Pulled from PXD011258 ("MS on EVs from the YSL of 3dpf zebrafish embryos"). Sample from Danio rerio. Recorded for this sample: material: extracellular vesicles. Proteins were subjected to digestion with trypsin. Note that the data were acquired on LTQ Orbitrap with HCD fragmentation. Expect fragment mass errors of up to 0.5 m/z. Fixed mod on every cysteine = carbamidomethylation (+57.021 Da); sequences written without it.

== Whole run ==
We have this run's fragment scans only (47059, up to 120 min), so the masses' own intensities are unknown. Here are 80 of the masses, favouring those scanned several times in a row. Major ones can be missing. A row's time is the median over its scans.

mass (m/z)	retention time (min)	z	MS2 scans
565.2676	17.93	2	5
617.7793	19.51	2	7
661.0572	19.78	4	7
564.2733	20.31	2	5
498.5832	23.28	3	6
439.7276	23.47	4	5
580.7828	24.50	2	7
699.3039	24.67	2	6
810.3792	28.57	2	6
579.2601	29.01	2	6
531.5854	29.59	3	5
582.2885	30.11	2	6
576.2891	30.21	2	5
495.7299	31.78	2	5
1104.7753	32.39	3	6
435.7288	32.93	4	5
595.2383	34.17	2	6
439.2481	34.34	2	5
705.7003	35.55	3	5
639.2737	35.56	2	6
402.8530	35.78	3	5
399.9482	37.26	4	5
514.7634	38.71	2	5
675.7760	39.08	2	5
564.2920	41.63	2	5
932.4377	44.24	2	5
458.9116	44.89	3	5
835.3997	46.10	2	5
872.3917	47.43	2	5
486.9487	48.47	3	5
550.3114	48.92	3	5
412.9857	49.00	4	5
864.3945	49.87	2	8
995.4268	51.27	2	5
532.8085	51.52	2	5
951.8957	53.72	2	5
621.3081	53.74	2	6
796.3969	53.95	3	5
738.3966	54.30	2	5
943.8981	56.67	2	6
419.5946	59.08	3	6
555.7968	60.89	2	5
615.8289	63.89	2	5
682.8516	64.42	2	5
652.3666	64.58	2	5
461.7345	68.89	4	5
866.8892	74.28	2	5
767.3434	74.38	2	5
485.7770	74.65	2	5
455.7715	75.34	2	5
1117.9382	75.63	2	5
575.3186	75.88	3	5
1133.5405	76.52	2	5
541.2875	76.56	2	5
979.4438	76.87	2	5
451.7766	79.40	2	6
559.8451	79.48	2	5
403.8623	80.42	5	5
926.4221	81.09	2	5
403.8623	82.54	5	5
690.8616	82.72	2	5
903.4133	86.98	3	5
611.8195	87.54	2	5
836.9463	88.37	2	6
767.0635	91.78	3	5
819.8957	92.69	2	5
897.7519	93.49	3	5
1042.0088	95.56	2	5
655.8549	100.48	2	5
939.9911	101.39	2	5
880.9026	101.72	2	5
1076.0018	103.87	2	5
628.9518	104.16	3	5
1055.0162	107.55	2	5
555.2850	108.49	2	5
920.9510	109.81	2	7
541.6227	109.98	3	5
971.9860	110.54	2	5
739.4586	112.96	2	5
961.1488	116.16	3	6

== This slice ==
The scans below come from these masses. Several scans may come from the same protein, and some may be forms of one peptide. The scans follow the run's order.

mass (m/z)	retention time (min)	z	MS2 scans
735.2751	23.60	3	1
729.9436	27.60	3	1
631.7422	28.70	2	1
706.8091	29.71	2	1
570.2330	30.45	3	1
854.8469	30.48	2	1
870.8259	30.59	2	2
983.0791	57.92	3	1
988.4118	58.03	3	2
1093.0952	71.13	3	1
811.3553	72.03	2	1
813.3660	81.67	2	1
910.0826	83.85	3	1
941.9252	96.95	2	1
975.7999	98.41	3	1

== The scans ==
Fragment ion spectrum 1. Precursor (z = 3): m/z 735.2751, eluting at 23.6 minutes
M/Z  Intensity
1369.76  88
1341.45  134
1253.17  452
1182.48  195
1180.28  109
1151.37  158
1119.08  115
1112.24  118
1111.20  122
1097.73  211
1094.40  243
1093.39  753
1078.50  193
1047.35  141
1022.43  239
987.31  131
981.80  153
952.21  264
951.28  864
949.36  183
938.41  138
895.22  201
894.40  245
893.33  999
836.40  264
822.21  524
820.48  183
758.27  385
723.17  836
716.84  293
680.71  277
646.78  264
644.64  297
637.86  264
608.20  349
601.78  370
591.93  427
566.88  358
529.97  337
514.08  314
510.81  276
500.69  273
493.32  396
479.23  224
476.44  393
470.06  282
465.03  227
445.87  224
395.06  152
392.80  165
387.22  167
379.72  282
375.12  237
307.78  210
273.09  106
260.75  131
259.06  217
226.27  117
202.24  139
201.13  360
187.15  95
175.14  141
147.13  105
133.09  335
Matches:
1) M(ox)CRDQDECAEGLDDCASR (99%)
Matched peaks:
  175.14 y1
  476.44 b7++
  493.32 y4
  591.93 b9++
  608.20 y5
  723.17 y6
  822.21 b6
  836.40 y7
  893.33 y8
  894.40 y8 iso1
  949.36 y16++
  951.28 b7
  952.21 b7 iso1
  1022.43 y9
  1093.39 y10
  1094.40 y10 iso1
  1111.20 b8
  1182.48 b9

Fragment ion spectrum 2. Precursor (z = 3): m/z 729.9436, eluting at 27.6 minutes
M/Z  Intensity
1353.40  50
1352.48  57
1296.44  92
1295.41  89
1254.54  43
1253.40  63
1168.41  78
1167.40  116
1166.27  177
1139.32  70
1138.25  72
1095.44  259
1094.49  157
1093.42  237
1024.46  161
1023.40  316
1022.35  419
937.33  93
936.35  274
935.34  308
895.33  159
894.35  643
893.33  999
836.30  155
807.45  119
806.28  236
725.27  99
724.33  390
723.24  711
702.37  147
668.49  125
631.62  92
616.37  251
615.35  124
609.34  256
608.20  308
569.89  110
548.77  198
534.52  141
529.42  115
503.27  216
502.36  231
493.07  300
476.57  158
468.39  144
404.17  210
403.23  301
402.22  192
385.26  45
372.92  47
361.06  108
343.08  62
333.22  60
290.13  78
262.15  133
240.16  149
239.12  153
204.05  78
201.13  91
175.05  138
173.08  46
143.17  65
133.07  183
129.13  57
Compared with scan 1, this peptide measures about 15.99 Da lighter. Shared peaks include that scan's y1, y4, y5, y6, y7, y8, y9 and y10. Moved by the same mass, divided by the ion's charge: that scan's b6 to 806.28, b7 to 935.34, b7++ to 468.39, b8 to 1095.44, b9 to 1166.27.
Matches:
1) MCRDQDECAEGLDDCASR (99%)
Matched peaks:
  175.05 y1
  262.15 y2
  333.22 y3
  468.39 b7++
  493.07 y4
  608.20 y5
  723.24 y6
  724.33 y6 iso1
  806.28 b6
  807.45 b6 iso1
  836.30 y7
  893.33 y8
  894.35 y8 iso1
  935.34 b7
  1022.35 y9
  1023.40 y9 iso1
  1093.42 y10
  1094.49 y10 iso1
  1095.44 b8
  1166.27 b9
  1167.40 b9 iso1
  1253.40 y11
  1254.54 y11 iso1
  1295.41 b10
  1352.48 b11
  1353.40 b11 iso1

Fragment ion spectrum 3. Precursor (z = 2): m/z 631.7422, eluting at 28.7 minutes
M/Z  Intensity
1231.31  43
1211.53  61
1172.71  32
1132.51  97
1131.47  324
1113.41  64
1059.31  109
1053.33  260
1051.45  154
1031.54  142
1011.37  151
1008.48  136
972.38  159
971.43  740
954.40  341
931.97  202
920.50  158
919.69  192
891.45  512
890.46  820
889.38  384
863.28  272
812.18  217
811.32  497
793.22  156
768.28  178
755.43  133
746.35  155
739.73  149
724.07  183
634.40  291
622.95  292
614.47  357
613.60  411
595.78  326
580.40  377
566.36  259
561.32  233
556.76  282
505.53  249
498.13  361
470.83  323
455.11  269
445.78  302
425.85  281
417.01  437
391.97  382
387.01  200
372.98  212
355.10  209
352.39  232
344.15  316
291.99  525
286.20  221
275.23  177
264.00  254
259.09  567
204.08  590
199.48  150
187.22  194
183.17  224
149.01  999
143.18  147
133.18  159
Matches:
1) MCCCAYNVGK (99%)
Matched peaks:
  204.08 y2
  264.00 a2
  286.20 y3-NH3
  291.99 b2
  417.01 y4
  566.36 y9++
  580.40 y5
  622.95 parent-H2O++
  811.32 y7
  812.18 y7 iso1
  971.43 y8
  972.38 y8 iso1
  1059.31 b8
  1113.41 y9-H2O
  1131.47 y9
  1132.51 y9 iso1

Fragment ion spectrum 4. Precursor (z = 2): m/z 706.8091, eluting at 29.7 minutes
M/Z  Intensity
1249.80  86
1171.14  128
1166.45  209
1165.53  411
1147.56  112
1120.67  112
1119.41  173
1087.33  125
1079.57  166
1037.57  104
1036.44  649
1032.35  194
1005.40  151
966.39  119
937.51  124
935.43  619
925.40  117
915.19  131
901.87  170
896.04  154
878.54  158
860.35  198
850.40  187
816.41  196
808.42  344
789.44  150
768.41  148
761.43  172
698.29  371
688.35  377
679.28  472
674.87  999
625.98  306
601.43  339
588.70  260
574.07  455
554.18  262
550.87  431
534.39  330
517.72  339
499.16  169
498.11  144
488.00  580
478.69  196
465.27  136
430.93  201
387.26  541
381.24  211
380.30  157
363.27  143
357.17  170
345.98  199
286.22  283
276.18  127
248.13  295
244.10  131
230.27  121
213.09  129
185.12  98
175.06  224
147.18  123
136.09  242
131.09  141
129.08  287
Matches:
1) SCETGYQVTPDR (99%)
Matched peaks:
  136.09 immonium Y
  175.06 y1
  248.13 b2
  387.26 y3
  488.00 y4
  860.35 y7-H2O
  878.54 y7
  925.40 b8
  935.43 y8
  1036.44 y9
  1037.57 y9 iso1
  1147.56 y10-H2O
  1165.53 y10
  1166.45 y10 iso1

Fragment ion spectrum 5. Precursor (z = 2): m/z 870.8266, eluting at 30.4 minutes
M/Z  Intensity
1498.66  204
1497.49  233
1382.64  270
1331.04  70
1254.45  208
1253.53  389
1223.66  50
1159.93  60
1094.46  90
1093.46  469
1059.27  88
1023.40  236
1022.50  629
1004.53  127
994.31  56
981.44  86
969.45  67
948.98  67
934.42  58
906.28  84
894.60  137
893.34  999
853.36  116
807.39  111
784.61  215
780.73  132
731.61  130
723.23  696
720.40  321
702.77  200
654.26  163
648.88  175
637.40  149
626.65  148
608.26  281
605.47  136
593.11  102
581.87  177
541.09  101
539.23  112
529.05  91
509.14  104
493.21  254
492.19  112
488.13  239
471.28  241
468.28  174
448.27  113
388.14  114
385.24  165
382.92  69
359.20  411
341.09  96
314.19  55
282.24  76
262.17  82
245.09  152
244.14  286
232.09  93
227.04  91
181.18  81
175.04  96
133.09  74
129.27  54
Compared with scan 2, the neutral mass is about 447.17 Da lighter. Recurring here: that scan's y2, y4, y5, y6, y8, y9, y10 and y11. Moved by the same mass: scan 2's b6 to 359.20 (b3 here), b7 to 488.13 (b4 here).
Matches:
1) DQDECAEGLDDCASR (99%)
Matched peaks:
  175.04 y1
  227.04 b2-NH3
  244.14 b2
  262.17 y2
  341.09 b3-H2O
  359.20 b3
  471.28 b4-NH3
  488.13 b4
  493.21 y4
  608.26 y5
  723.23 y6
  893.34 y8
  1022.50 y9
  1023.40 y9 iso1
  1093.46 y10
  1094.46 y10 iso1
  1253.53 y11
  1254.45 y11 iso1
  1382.64 y12
  1497.49 y13
  1498.66 y13 iso1

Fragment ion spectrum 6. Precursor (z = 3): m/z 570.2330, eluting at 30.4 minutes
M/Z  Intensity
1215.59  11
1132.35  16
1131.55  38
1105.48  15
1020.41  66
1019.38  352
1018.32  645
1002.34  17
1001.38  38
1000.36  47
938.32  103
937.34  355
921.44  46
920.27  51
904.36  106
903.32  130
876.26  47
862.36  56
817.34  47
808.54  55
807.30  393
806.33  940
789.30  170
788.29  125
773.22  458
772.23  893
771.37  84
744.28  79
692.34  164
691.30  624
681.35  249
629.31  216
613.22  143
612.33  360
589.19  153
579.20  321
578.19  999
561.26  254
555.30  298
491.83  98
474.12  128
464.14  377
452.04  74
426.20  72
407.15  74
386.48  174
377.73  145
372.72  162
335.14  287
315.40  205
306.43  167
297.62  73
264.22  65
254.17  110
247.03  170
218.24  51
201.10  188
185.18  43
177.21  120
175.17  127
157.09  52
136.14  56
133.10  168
Matches:
1) RPDGEGCMDLNECR (99%)
Matched peaks:
  157.09 y1-H2O
  175.17 y1
  185.18 b3++
  254.17 b2
  335.14 y2
  377.73 b7-H2O++
  386.48 b7++
  426.20 b4
  452.04 b8++
  464.14 y3
  555.30 b5
  561.26 y4-NH3
  578.19 y4
  579.20 y4 iso1
  612.33 b6
  613.22 b6 iso1
  691.30 y5
  692.34 y5 iso1
  772.23 b7
  773.22 b7 iso1
  788.29 y6-H2O
  789.30 y6-NH3
  806.33 y6
  807.30 y6 iso1
  903.32 b8
  920.27 y7-NH3
  937.34 y7
  938.32 y7 iso1
  1000.36 b9-H2O
  1001.38 b9-H2O iso1
  1018.32 b9
  1019.38 b9 iso1
  1131.55 b10
  1132.35 b10 iso1

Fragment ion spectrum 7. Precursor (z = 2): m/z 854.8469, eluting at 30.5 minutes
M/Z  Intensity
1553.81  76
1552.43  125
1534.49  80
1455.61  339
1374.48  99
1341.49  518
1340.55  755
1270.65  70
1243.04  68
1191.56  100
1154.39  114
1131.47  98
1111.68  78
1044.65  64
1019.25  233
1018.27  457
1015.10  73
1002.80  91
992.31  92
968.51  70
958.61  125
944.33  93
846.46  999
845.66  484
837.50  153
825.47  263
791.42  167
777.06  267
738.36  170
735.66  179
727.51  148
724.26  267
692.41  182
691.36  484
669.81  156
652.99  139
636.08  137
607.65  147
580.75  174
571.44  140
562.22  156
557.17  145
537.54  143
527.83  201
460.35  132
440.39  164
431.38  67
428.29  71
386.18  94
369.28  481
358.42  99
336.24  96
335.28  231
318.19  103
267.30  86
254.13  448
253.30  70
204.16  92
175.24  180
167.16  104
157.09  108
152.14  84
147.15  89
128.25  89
The same neutral mass as scan 6, in a different charge state and at about the same time. Recurring here: scan 6's b2, b9, b10, y1, y2 and y5.
Matches:
1) RPDGEGCMDLNECR (99%)
Matched peaks:
  157.09 y1-H2O
  175.24 y1
  254.13 b2
  318.19 y2-NH3
  335.28 y2
  369.28 b3
  460.35 y7-H2O++
  691.36 y5
  692.41 y5 iso1
  777.06 y13++
  845.66 parent-H2O++
  1018.27 b9
  1019.25 b9 iso1
  1131.47 b10
  1154.39 y9
  1340.55 y11
  1341.49 y11 iso1
  1374.48 b12
  1455.61 y12

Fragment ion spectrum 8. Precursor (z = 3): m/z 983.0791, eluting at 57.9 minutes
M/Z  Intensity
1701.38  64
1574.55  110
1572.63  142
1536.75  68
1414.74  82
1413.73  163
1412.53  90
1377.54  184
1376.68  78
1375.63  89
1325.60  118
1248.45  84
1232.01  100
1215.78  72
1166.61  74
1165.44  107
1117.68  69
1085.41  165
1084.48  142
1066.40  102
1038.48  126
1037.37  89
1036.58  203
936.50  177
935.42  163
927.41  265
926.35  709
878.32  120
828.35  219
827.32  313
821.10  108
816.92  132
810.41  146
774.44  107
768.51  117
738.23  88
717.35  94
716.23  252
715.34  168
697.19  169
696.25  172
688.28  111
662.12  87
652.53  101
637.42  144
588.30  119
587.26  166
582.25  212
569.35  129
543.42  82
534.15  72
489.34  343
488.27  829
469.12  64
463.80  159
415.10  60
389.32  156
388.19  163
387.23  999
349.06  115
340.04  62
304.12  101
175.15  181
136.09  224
Against scan 4, the neutral mass is about 1534.61 Da heavier. Recurring here: scan 4's y1, y3, y4, y7, y8, y9 and y10.
Matches:
1) HGQCVNMVGTYQCSCETGYQVTPDR (99%)
Matched peaks:
  136.09 immonium Y
  175.15 y1
  387.23 y3
  388.19 y3 iso1
  463.80 b8++
  488.27 y4
  489.34 y4 iso1
  569.35 y5-H2O
  582.25 b5
  587.26 y5
  688.28 b12++
  696.25 b6
  715.34 y6
  768.51 b13++
  827.32 b7
  878.32 y7
  926.35 b8
  927.41 b8 iso1
  935.42 y8
  1036.58 y9
  1066.40 b10-H2O
  1084.48 b10
  1117.68 y19-H2O++
  1165.44 y10
  1166.61 y10 iso1
  1325.60 y11
  1375.63 b12
  1376.68 b12 iso1
  1377.54 y23++
  1412.53 y12
  1572.63 y13

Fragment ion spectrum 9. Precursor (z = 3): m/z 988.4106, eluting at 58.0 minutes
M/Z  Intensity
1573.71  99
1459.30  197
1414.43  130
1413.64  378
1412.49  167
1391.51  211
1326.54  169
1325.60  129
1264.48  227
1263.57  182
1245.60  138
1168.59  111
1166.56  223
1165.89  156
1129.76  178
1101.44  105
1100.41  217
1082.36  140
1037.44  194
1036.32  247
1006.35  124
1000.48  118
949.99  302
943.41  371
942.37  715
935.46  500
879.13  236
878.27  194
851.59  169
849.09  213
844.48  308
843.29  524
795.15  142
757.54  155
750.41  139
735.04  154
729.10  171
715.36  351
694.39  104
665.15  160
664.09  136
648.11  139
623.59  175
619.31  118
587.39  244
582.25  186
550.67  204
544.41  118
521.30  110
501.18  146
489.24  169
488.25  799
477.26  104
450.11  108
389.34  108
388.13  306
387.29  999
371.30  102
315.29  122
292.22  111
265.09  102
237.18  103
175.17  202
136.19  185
Relative to scan 8, this peptide measures about 15.99 Da heavier. Shared peaks include scan 8's y1, y3, y4, y5, y6, y8, y11 and y12. Shifted by that mass: scan 8's b7 to 843.29, b8 to 942.37, b10 to 1100.41, b12 to 1391.51.
Matches:
1) HGQCVNM(ox)VGTYQCSCETGYQVTPDR (99%)
Matched peaks:
  136.19 immonium Y
  175.17 y1
  387.29 y3
  388.13 y3 iso1
  488.25 y4
  489.24 y4 iso1
  550.67 b10++
  582.25 b5
  587.39 y5
  715.36 y6
  843.29 b7
  844.48 b7 iso1
  935.46 y8
  942.37 b8
  943.41 b8 iso1
  1006.35 b17-NH3++ or b17-H2O++
  1082.36 b10-H2O
  1100.41 b10
  1101.44 b10 iso1
  1245.60 b11-H2O
  1263.57 b11
  1325.60 y11
  1391.51 b12
  1412.49 y12
  1413.64 y24++

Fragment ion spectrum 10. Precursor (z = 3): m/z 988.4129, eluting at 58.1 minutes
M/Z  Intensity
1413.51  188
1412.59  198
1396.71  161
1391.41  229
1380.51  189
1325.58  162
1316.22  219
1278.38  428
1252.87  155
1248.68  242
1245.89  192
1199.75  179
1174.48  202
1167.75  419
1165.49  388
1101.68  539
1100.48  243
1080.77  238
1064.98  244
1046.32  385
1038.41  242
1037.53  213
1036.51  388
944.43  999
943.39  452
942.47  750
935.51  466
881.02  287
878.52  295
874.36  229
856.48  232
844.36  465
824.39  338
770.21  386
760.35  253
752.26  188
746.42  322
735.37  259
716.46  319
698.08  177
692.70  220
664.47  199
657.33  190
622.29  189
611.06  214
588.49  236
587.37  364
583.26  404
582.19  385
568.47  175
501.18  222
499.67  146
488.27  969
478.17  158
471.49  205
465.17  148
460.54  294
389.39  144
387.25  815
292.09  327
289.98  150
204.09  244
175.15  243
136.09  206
The same precursor as scan 9 and at about the same time. Shared peaks include that scan's b10, y1, y3, y4, y5, y8, y11 and y12.
Matches:
1) HGQCVNM(ox)VGTYQCSCETGYQVTPDR (99%)
Matched peaks:
  136.09 immonium Y
  175.15 y1
  292.09 b5++
  387.25 y3
  465.17 b4-H2O
  488.27 y4
  582.19 b5
  583.26 y10++
  587.37 y5
  698.08 y12-H2O++
  878.52 y7
  935.51 y8
  942.47 b8
  943.39 b8 iso1
  1036.51 y9
  1037.53 y9 iso1
  1100.48 b10
  1165.49 y10
  1325.58 y11
  1412.59 y12
  1413.51 y12 iso1

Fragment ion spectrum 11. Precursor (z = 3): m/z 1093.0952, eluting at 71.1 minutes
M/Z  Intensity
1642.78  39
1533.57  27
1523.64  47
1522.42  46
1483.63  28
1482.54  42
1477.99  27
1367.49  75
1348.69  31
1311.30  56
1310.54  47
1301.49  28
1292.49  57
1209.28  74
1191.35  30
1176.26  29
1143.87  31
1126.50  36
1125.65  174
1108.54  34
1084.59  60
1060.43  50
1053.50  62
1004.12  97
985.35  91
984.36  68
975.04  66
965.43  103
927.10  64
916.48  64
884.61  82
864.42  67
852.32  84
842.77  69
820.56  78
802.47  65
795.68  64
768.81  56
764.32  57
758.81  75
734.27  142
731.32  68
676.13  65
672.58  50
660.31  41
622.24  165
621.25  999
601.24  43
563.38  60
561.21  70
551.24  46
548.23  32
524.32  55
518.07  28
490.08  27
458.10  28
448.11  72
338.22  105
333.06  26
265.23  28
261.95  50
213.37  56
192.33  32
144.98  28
Matches: unassigned

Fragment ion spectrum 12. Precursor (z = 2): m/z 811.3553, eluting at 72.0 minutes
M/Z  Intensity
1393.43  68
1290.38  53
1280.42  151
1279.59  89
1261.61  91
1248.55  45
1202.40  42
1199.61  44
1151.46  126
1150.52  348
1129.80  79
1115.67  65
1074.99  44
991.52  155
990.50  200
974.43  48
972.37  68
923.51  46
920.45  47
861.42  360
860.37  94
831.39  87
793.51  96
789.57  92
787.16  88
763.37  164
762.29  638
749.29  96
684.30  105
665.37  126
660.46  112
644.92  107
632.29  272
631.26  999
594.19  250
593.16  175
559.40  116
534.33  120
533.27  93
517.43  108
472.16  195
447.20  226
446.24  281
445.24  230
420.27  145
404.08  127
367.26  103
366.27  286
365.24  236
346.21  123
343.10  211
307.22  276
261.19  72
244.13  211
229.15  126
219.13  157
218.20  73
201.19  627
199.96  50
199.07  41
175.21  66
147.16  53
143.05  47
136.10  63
Matches:
1) DINECEVMPNLCK (99%)
Matched peaks:
  147.16 y1
  201.19 a2
  229.15 b2
  307.22 y2
  343.10 b3
  420.27 y3
  472.16 b4
  534.33 y4
  631.26 y5
  762.29 y6
  763.37 y6 iso1
  860.37 b7
  861.42 y7
  972.37 y8-H2O
  974.43 b8-NH3
  990.50 y8
  1150.52 y9
  1151.46 y9 iso1
  1202.40 b10
  1261.61 y10-H2O
  1279.59 y10
  1393.43 y11

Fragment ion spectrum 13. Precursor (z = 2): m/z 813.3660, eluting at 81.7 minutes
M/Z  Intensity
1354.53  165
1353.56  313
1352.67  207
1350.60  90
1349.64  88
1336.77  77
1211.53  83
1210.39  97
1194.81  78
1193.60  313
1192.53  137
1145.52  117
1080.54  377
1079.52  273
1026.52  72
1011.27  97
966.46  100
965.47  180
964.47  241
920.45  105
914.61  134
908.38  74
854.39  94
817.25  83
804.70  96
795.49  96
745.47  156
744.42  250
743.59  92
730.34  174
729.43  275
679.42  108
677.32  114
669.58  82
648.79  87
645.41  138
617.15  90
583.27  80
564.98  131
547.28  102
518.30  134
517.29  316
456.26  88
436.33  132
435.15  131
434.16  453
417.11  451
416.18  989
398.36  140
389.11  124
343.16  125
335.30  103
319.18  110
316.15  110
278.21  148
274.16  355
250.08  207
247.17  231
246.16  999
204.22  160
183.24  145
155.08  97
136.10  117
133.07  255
Matches:
1) CLCLDGYNLTPDGK (99%)
Matched peaks:
  133.07 a1
  136.10 immonium Y
  204.22 y2
  246.16 a2
  274.16 b2
  319.18 y3
  416.18 y4 or b3-H2O
  434.16 b3
  435.15 b3 iso1
  517.29 y5
  518.30 y5 iso1
  547.28 b4
  744.42 y7
  745.47 y7 iso1
  854.39 a7
  964.47 y9
  965.47 y9 iso1
  1079.52 y10
  1192.53 y11 or b10-H2O
  1193.60 b10-NH3
  1352.67 y12

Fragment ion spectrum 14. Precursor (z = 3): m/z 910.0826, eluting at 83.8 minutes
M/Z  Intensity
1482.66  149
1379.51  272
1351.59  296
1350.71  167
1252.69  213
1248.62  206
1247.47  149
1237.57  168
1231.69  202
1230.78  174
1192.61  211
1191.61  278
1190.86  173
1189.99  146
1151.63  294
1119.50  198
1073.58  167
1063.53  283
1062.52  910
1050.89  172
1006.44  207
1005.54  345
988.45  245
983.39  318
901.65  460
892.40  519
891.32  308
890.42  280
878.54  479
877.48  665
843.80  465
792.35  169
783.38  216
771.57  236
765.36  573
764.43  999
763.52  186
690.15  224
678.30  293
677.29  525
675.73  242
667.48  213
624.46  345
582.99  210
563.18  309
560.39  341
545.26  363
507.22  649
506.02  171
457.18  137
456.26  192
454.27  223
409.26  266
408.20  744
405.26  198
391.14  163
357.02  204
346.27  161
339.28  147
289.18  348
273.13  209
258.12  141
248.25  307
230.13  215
Matches:
1) TGPCFTQVNNQMCQGQLSGIVCTK (99%)
Matched peaks:
  230.13 y2-H2O
  248.25 y2
  339.28 y6++
  391.14 y3-NH3
  408.20 y3
  409.26 y3 iso1
  507.22 y4
  545.26 b5-H2O
  560.39 b10++
  563.18 b5
  624.46 b11++
  675.73 y12++
  677.29 y6
  678.30 y6 iso1
  690.15 b12++
  764.43 y7
  765.36 y7 iso1
  792.35 b7
  877.48 y8
  878.54 y8 iso1
  891.32 b8
  983.39 b17++
  988.45 b9-NH3 or y9-NH3
  1005.54 y9
  1006.44 y9 iso1
  1062.52 y10
  1063.53 y10 iso1
  1119.50 b10
  1247.47 b11
  1350.71 y12

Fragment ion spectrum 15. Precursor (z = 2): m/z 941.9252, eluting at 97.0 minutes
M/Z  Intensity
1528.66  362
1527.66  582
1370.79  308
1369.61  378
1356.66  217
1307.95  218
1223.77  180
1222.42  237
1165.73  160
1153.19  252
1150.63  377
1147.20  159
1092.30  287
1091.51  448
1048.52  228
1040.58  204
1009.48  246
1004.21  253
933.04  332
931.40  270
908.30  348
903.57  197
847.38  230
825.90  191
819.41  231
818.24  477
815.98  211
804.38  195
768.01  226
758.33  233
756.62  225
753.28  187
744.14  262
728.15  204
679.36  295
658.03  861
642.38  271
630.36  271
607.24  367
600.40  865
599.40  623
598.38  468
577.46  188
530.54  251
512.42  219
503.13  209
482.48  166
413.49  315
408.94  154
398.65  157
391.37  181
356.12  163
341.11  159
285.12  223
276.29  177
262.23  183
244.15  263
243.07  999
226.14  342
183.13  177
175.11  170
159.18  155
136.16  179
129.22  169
Matches:
1) NQIGTFMCICPPGMTR (99%)
Matched peaks:
  175.11 y1
  226.14 b2-NH3
  243.07 b2
  276.29 y2
  356.12 b3
  818.24 y7
  819.41 y7 iso1
  931.40 y8
  933.04 parent-H2O++
  1048.52 b9-NH3
  1091.51 y9
  1222.42 y10
  1369.61 y11
  1370.79 y11 iso1
  1527.66 y13
  1528.66 y13 iso1

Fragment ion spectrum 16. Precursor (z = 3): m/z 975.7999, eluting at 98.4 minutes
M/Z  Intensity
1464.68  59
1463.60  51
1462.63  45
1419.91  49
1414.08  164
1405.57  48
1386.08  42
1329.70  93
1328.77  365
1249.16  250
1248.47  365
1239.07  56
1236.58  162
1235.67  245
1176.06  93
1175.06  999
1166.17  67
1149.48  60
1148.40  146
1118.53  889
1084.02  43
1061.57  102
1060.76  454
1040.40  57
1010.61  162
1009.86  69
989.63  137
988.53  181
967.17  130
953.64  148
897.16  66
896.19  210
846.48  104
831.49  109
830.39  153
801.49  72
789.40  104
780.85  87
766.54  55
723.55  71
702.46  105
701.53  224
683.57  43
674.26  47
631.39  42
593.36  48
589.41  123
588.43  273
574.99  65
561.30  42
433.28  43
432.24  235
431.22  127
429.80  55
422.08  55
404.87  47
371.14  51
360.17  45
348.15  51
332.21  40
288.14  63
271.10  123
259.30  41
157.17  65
Matches:
1) VGNCFLDTLDRGDGGISCSAEIGVGVTR (99%)
Matched peaks:
  271.10 b3
  431.22 b4
  432.24 y4
  433.28 y4 iso1
  561.30 b5-NH3
  574.99 y11++
  588.43 y6
  589.41 y6 iso1
  674.26 b6-NH3
  701.53 y7
  702.46 y7 iso1
  830.39 y8
  896.19 y18++
  953.64 y19++
  988.53 y10
  989.63 y10 iso1
  1009.86 y20++
  1060.76 y21++
  1118.53 y22++
  1148.40 y11
  1149.48 y11 iso1
  1175.06 y23++
  1235.67 y12
  1236.58 y12 iso1
  1248.47 y24++
  1405.57 y14
  1414.08 y27++
  1462.63 y15
  1463.60 b13

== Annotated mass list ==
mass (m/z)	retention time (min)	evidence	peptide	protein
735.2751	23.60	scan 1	M(ox)CRDQDECAEGLDDCASR	fbn2b
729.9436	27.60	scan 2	MCRDQDECAEGLDDCASR	fbn2b
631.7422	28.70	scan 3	MCCCAYNVGK	fbn2b
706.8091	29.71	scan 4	SCETGYQVTPDR	fbn2b
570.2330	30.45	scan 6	RPDGEGCMDLNECR	fbn2b
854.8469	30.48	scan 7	RPDGEGCMDLNECR	fbn2b
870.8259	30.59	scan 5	DQDECAEGLDDCASR	fbn2b
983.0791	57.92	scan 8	HGQCVNMVGTYQCSCETGYQVTPDR	fbn2b
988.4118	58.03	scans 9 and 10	HGQCVNM(ox)VGTYQCSCETGYQVTPDR	fbn2b
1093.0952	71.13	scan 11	unknown	-
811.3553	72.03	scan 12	DINECEVMPNLCK	fbn2b
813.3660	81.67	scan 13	CLCLDGYNLTPDGK	fbn2b
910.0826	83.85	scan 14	TGPCFTQVNNQMCQGQLSGIVCTK	fbn2b
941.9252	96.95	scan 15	NQIGTFMCICPPGMTR	fbn2b
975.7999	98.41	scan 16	VGNCFLDTLDRGDGGISCSAEIGVGVTR	fbn2b

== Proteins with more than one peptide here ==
- Scans 1, 2, 3, 4, 5, 6, 7, 8, 9, 10, 12, 13, 14, 15 and 16: 11 peptides of Fibrillin-2b isoform X2 (fbn2b, A0AC58IF03). These scans cover residues 182-205, 1173-1197, 1536-1563, 1720-1729, 1959-1972, 2251-2268, 2274-2303 and 2409-2421 of its 2868 residues.